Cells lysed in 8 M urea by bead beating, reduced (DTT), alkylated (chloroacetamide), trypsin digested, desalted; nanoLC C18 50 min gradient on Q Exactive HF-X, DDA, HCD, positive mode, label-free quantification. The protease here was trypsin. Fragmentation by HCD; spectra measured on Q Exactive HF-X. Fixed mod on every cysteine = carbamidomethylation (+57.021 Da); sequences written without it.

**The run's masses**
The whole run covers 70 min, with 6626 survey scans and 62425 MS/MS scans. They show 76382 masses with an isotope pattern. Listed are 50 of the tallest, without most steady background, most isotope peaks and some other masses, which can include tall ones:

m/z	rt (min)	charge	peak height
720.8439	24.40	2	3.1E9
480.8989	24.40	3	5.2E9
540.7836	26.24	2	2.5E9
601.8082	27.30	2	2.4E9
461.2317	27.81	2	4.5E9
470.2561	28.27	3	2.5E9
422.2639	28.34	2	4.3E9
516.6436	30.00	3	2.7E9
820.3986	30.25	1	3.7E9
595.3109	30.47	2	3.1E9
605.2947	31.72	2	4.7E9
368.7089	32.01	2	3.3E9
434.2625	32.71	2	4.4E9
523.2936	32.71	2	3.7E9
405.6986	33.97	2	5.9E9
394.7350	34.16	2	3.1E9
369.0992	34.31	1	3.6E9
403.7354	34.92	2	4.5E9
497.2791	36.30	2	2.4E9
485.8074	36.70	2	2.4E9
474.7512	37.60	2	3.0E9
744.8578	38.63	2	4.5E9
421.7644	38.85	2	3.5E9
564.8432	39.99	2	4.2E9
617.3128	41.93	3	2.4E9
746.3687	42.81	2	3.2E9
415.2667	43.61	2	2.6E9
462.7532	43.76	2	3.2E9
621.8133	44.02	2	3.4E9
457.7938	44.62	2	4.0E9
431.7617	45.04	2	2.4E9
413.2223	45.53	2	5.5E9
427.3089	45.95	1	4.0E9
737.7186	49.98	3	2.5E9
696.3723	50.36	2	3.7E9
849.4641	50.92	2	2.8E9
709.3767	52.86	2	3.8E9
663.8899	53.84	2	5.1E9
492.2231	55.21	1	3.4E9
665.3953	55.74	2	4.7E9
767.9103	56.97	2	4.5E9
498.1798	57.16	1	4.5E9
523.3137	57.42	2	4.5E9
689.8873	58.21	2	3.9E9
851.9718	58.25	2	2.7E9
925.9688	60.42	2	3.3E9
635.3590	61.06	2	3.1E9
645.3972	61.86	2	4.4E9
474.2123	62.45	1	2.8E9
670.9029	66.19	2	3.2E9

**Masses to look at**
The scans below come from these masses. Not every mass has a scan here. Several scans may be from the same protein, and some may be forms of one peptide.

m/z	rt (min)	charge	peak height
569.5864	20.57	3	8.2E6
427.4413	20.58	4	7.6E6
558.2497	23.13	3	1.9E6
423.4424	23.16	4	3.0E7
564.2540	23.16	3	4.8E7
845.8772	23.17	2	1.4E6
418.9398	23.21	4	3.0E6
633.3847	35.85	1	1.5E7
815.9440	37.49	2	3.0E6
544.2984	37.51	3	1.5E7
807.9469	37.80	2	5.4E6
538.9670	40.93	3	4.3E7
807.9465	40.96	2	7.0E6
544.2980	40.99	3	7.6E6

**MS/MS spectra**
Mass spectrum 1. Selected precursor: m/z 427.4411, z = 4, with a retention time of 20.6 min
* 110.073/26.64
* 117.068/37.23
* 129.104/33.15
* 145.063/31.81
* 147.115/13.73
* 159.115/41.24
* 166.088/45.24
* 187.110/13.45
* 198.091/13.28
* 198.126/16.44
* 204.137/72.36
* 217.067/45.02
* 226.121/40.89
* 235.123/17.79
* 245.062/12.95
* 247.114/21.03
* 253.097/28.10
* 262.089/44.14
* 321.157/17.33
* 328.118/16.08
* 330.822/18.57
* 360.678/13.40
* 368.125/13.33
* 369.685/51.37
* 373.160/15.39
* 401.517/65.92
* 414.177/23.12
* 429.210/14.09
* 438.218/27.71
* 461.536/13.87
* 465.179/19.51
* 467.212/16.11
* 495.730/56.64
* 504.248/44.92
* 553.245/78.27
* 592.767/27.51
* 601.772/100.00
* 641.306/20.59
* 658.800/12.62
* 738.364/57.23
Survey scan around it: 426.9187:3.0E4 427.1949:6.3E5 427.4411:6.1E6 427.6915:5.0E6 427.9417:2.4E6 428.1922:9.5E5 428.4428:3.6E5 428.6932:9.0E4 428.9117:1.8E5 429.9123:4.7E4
Rank 1: GSVM[Oxidation]NPN[Deamidated]DHPHGGGEGK (very high)
Source protein: Large ribosomal subunit protein uL2 (rplB, A0AAW9JSH4)
Peak assignments: 110.073: H immonium, 117.068: a2, 129.104: y1-H2O, 145.063: b2, 147.115: y1, 187.110: y2-NH3, 204.137: y2, 226.121: b3-H2O, 235.123: int. HP, 247.114: int. VM[Oxidation], 253.097: int. DH, 262.089: int. M[Oxidation]N, 321.157: y7^2, 328.118: int. PN[Deamidated]D, 330.822: y10^3, 360.678: y8-H2O^2, 368.125: int. N[Deamidated]DH, 369.685: y8^2, 373.160: b4-H2O, 401.517: y12^3, 438.218: y9^2, 465.179: int. PN[Deamidated]DH, 495.730: y10^2, 504.248: y6, 553.245: y11^2, 592.767: y12-H2O^2, 601.772: y12^2, 641.306: y7, 658.800: y13^2, 738.364: y8

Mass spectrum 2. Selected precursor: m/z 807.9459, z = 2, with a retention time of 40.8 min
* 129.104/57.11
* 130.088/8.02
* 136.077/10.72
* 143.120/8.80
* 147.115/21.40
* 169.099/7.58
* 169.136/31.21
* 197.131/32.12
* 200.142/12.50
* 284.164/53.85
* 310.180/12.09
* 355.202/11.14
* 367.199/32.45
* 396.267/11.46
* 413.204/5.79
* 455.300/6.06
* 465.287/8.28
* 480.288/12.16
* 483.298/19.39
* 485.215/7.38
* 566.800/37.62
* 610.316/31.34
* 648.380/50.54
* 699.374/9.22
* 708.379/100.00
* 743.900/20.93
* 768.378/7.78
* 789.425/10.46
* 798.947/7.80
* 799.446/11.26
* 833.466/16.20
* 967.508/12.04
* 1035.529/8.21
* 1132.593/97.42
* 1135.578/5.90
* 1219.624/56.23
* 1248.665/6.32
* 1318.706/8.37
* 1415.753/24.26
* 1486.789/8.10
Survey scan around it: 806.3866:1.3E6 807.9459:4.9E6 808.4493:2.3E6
Rank 1: KAPVSPW[Oxidation]GQPALGYK (high)
Source protein: Large ribosomal subunit protein uL2 (rplB, A0AAW9JSH4)
Peak assignments: 129.104: y1-H2O, 130.088: y1-NH3, 136.077: Y immonium, 147.115: y1, 169.099: int. AP, 169.136: int. PV-CO, 197.131: int. PV, 200.142: b2, 284.164: int. PVS, 310.180: y2, 355.202: int. APVS, 367.199: y3, 396.267: b4, 455.300: a5, 465.287: b5-H2O, 480.288: y4, 483.298: b5, 566.800: y10^2, 610.316: y11^2, 648.380: y6, 699.374: y13-H2O^2, 708.379: y13^2, 743.900: y14^2, 798.947: precursor-H2O^2, 799.446: precursor-H2O^2 13C, 833.466: y8, 967.508: b9, 1035.529: y9, 1132.593: y10, 1219.624: y11, 1318.706: y12, 1415.753: y13, 1486.789: y14

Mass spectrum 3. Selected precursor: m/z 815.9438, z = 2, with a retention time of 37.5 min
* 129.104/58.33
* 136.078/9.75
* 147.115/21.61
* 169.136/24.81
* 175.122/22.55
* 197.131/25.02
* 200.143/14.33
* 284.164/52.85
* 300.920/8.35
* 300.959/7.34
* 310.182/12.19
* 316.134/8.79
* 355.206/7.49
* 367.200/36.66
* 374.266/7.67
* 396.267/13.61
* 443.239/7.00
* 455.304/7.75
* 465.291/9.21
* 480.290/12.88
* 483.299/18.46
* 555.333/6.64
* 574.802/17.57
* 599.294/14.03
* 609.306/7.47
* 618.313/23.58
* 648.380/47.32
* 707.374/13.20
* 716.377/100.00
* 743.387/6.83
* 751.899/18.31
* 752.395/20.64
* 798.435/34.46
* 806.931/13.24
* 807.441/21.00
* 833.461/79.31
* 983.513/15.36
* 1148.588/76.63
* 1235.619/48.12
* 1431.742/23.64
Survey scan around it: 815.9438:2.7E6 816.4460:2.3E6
Against scan 2, the neutral mass is about 16.00 Da heavier. Recurring here: scan 2's b4, b5, y1, y2, y3, y4, y6 and y8. Moved by the same mass, divided by the ion's charge: scan 2's b9 to 983.513, y10 to 1148.588, y10^2 to 574.802, y11 to 1235.619, y11^2 to 618.313.
Rank 1: KAPVSPW[Dioxidation]GQPALGYK (high)
Source protein: Large ribosomal subunit protein uL2 (rplB, A0AAW9JSH4)
Peak assignments: 129.104: y1-H2O, 136.078: Y immonium, 147.115: y1, 169.136: int. PV-CO, 197.131: int. PV, 200.143: b2, 284.164: int. PVS, 310.182: y2, 316.134: int. PW[Dioxidation], 355.206: int. APVS, 367.200: y3, 396.267: b4, 455.304: a5, 465.291: b5-H2O, 480.290: y4, 483.299: b5, 574.802: y10^2, 599.294: int. PVSPW[Dioxidation], 609.306: y11-H2O^2, 618.313: y11^2, 648.380: y6, 707.374: y13-H2O^2, 716.377: y13^2, 743.387: y14-NH3^2, 751.899: y14^2, 752.395: y14^2 13C, 798.435: b7, 806.931: precursor-H2O^2, 807.441: precursor-NH3^2, 833.461: y8, 983.513: b9, 1148.588: y10, 1235.619: y11, 1431.742: y13

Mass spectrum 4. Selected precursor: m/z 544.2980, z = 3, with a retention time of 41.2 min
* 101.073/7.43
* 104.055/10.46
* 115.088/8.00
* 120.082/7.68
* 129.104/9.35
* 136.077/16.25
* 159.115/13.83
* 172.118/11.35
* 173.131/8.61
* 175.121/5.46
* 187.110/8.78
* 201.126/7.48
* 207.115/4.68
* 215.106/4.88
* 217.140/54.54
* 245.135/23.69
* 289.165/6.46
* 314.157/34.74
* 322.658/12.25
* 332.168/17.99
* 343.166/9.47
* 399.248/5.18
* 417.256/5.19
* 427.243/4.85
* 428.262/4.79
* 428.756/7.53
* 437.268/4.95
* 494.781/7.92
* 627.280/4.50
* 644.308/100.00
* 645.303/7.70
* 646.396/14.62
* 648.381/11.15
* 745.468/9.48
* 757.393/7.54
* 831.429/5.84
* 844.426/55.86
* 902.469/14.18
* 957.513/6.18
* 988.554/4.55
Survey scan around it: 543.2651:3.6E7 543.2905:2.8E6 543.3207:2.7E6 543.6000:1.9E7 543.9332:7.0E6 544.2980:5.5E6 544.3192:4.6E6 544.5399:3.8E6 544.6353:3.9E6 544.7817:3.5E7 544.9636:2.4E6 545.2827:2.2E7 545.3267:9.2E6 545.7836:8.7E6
Rank 1: no peptide assigned

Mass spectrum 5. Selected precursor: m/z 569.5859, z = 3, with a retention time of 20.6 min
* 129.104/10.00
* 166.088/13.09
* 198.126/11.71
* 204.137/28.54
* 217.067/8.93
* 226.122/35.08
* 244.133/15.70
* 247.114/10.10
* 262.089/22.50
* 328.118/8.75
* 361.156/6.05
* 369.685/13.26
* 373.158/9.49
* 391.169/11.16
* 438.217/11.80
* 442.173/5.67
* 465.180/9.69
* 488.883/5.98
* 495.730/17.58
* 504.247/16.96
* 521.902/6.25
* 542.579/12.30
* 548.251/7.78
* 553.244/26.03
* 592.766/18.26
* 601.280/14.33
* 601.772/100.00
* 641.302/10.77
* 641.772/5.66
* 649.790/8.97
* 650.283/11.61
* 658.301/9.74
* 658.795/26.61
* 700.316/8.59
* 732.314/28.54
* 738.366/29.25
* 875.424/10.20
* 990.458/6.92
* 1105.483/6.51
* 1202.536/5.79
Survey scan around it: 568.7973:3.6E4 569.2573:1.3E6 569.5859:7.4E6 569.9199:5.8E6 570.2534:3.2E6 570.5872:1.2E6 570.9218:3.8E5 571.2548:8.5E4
Same neutral mass as scan 1, at another charge and at about the same time. Shared peaks include that scan's y6, y8, y8^2, y9^2, y10^2, y11^2, y12^2 and y13^2.
Rank 1: GSVM[Oxidation]NPN[Deamidated]DHPHGGGEGK (very high)
Source protein: Large ribosomal subunit protein uL2 (rplB, A0AAW9JSH4)
Peak assignments: 129.104: y1-H2O, 204.137: y2, 226.122: b3-H2O, 244.133: b3, 247.114: int. VM[Oxidation], 262.089: int. M[Oxidation]N, 328.118: int. PN[Deamidated]D, 369.685: y8^2, 373.158: b4-H2O, 391.169: b4, 438.217: y9^2, 465.180: int. PN[Deamidated]DH, 495.730: y10^2, 504.247: y6, 548.251: precursor-CH4SO^3, 553.244: y11^2, 592.766: y12-H2O^2, 601.772: y12^2, 649.790: y13-H2O^2, 650.283: y13-NH3^2, 658.795: y13^2, 700.316: y14-CH4SO^2, 732.314: y14^2, 738.366: y8, 875.424: y9, 990.458: y10, 1105.483: y11, 1202.536: y12

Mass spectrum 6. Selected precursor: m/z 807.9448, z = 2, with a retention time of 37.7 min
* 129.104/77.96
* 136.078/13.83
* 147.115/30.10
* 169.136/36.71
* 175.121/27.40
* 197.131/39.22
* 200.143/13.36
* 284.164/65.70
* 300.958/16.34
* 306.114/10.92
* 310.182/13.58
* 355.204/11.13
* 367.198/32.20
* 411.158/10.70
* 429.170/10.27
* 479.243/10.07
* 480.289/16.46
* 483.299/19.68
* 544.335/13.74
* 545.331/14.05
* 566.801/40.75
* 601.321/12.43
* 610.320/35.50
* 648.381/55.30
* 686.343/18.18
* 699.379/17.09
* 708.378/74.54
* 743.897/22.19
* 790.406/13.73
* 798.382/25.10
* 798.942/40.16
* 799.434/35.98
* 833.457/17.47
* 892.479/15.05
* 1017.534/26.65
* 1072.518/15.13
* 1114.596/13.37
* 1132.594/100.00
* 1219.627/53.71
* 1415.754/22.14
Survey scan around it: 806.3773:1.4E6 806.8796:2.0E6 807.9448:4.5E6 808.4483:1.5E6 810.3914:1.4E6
Same precursor as scan 2, but 3 min earlier. Shared peaks include scan 2's y8, y10, y10^2, y11, y11^2, y13, y13^2 and y14^2.
Rank 1: KAPVSPW[Oxidation]GQPALGYK (moderate)
Source protein: Large ribosomal subunit protein uL2 (rplB, A0AAW9JSH4), if the peptide is right
Peak assignments: 129.104: y1-H2O, 136.078: Y immonium, 147.115: y1, 169.136: int. PV-CO, 197.131: int. PV, 200.143: b2, 284.164: int. PVS, 310.182: y2, 355.204: int. APVS, 367.198: y3, 480.289: y4, 483.299: b5, 566.801: y10^2, 610.320: y11^2, 648.381: y6, 699.379: y13-H2O^2, 708.378: y13^2, 743.897: y14^2, 798.942: precursor-H2O^2, 799.434: precursor-NH3^2, 833.457: y8, 1132.594: y10, 1219.627: y11, 1415.754: y13

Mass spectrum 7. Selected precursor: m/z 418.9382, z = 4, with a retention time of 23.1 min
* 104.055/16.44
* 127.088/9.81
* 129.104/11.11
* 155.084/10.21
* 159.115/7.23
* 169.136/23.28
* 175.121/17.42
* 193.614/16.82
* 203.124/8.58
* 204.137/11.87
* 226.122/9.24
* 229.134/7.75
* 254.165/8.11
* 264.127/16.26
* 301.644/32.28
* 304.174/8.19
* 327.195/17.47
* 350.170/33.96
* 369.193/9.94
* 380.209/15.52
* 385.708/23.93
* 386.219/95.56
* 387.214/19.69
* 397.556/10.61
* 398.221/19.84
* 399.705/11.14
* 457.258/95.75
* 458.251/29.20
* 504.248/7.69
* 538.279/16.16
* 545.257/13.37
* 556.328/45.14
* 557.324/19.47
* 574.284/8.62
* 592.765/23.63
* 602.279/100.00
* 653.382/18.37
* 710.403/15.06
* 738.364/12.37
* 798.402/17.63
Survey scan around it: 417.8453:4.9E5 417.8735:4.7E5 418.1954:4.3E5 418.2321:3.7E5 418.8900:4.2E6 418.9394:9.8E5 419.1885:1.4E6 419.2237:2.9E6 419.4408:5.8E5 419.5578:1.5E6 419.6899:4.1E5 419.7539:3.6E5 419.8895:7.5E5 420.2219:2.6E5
Rank 1: GSVMNPN[Ammonia-loss]DHPHGGGEGK (very low); or GSVMN[Ammonia-loss]PNDHPHGGGEGK (very low)
Localization is not certain.
Source protein: Large ribosomal subunit protein uL2 (rplB, A0AAW9JSH4), if the peptide is right
Peak assignments for the leading candidate: 104.055: M immonium, 204.137: y2, 226.122: b3-H2O, 504.248: y6, 592.765: y12^2, 738.364: y8

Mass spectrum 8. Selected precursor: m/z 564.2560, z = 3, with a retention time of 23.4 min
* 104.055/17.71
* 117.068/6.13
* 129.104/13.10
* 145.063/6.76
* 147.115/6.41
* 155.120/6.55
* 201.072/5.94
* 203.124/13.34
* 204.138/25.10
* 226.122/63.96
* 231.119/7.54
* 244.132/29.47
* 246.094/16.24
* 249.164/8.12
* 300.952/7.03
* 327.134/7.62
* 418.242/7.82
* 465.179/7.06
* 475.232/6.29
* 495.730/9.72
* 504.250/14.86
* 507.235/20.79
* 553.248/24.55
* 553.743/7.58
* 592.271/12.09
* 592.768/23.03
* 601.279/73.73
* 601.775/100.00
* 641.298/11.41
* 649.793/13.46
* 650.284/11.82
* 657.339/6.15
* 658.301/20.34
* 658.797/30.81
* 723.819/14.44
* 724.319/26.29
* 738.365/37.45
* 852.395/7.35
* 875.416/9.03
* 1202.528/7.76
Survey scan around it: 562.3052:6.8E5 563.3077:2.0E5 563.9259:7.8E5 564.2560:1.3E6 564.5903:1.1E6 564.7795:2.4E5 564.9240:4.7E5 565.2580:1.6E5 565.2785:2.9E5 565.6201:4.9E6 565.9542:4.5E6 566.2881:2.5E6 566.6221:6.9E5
Against scan 1, this peptide measures about 15.99 Da lighter. The peaks in common include that scan's y2, y6, y7, y8, y10^2, y11^2, y12^2 and y13^2.
Rank 1: GSVMNPN[Deamidated]DHPHGGGEGK (moderate); or GSVMN[Deamidated]PNDHPHGGGEGK (very low); or GSVMNPNDHPHGGGEGK as its M+1 isotope (very low)
Source protein: Large ribosomal subunit protein uL2 (rplB, A0AAW9JSH4)
Peak assignments for the leading candidate: 104.055: M immonium, 117.068: a2, 129.104: y1-H2O, 145.063: b2, 147.115: y1, 203.124: int. VM-CO, 204.138: y2, 226.122: b3-H2O, 231.119: int. VM, 244.132: b3, 246.094: int. MN, 327.134: int. NPN[Deamidated], 465.179: int. PN[Deamidated]DH, 495.730: y10^2, 504.250: y6, 553.248: y11^2, 592.768: y12-H2O^2, 601.775: y12^2, 641.298: y7, 649.793: y13-H2O^2, 650.284: y13-NH3^2, 658.797: y13^2, 724.319: y14^2, 738.365: y8, 875.416: y9, 1202.528: y12

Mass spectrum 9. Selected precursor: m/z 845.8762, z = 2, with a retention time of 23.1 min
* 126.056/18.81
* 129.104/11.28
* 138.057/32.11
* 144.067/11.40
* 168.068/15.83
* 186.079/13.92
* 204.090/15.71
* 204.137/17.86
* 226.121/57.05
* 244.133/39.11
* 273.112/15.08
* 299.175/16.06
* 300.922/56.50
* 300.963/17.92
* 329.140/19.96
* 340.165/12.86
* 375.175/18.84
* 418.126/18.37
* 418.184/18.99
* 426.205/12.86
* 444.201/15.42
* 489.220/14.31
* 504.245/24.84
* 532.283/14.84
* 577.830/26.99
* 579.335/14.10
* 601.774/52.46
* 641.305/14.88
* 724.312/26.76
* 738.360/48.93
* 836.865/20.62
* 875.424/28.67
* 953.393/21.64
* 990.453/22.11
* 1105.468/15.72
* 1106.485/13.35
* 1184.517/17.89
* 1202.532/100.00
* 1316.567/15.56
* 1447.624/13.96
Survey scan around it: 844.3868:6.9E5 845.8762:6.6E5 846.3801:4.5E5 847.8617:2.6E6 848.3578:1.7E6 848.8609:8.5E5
Against scan 1, the neutral mass is about 16.00 Da lighter. Recurring here: that scan's y2, y6, y7, y8 and y12^2.
Rank 1: GSVMNPN[Deamidated]DHPHGGGEGK (very high)
Source protein: Large ribosomal subunit protein uL2 (rplB, A0AAW9JSH4)
Peak assignments: 129.104: y1-H2O, 204.137: y2, 226.121: b3-H2O, 244.133: b3, 375.175: b4, 489.220: b5, 504.245: y6, 601.774: y12^2, 641.305: y7, 724.312: y14^2, 738.360: y8, 836.865: precursor-H2O^2, 875.424: y9, 953.393: b9, 990.453: y10, 1105.468: y11, 1184.517: y12-H2O, 1202.532: y12, 1316.567: y13, 1447.624: y14

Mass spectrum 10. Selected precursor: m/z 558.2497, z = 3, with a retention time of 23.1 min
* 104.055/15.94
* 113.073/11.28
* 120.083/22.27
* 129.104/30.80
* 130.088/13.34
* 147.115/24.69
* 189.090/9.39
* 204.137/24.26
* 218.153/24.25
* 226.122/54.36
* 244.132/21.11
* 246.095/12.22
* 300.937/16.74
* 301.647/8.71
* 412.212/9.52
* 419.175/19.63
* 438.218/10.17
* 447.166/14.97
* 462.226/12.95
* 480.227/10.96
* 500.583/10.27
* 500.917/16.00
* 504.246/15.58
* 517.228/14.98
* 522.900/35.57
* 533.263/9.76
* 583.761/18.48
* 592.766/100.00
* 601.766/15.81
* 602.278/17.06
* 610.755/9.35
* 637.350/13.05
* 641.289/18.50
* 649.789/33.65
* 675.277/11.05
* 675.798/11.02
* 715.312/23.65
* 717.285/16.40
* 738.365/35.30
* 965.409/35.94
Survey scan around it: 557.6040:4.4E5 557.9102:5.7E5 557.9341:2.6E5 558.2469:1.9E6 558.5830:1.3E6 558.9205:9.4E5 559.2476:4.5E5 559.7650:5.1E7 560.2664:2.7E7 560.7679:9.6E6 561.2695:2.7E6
Compared with scan 9, the neutral mass is about 18.01 Da lighter. Shared peaks include scan 9's b3, y2, y6 and y8. Shifted by that mass, divided by the ion's charge: scan 9's y12^2 to 592.766, y14^2 to 715.312.
Rank 1: GSVMNPN[Ammonia-loss]DHPHGGGEGK (moderate)
Source protein: Large ribosomal subunit protein uL2 (rplB, A0AAW9JSH4), if the peptide is right
Peak assignments: 104.055: M immonium, 129.104: y1-H2O, 130.088: y1-NH3, 147.115: y1, 204.137: y2, 226.122: b3-H2O, 244.132: b3, 246.095: int. MN, 438.218: y9^2, 447.166: int. PN[Ammonia-loss]DH, 504.246: y6, 583.761: y12-H2O^2, 592.766: y12^2, 649.789: y13^2, 715.312: y14^2, 738.365: y8

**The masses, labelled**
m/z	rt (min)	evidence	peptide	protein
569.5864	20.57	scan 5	GSVM[Oxidation]NPN[Deamidated]DHPHGGGEGK	rplB
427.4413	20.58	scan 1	GSVM[Oxidation]NPN[Deamidated]DHPHGGGEGK	rplB
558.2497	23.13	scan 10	GSVMNPN[Ammonia-loss]DHPHGGGEGK (uncertain)	rplB, if the peptide is right
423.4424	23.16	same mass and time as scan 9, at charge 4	GSVMNPN[Deamidated]DHPHGGGEGK	rplB
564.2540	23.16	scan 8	GSVMNPN[Deamidated]DHPHGGGEGK (modification uncertain)	rplB
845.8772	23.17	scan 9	GSVMNPN[Deamidated]DHPHGGGEGK	rplB
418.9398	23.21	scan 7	GSVMNPN[Ammonia-loss]DHPHGGGEGK (only a guess)	rplB, if the peptide is right
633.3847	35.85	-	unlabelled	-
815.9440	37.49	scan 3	KAPVSPW[Dioxidation]GQPALGYK	rplB
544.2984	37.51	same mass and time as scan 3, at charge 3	KAPVSPW[Dioxidation]GQPALGYK	rplB
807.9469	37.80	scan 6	KAPVSPW[Oxidation]GQPALGYK (uncertain)	rplB, if the peptide is right
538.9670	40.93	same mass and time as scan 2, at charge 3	KAPVSPW[Oxidation]GQPALGYK	rplB
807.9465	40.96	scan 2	KAPVSPW[Oxidation]GQPALGYK	rplB
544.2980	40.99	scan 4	unlabelled	-

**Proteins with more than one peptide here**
- Scans 1, 2, 3, 5, 8 and 9: 2 peptides of Large ribosomal subunit protein uL2 (rplB, A0AAW9JSH4). These scans cover residues 222-238 and 244-258 of its 277 residues. Scans 6, 7 and 10 may belong here too.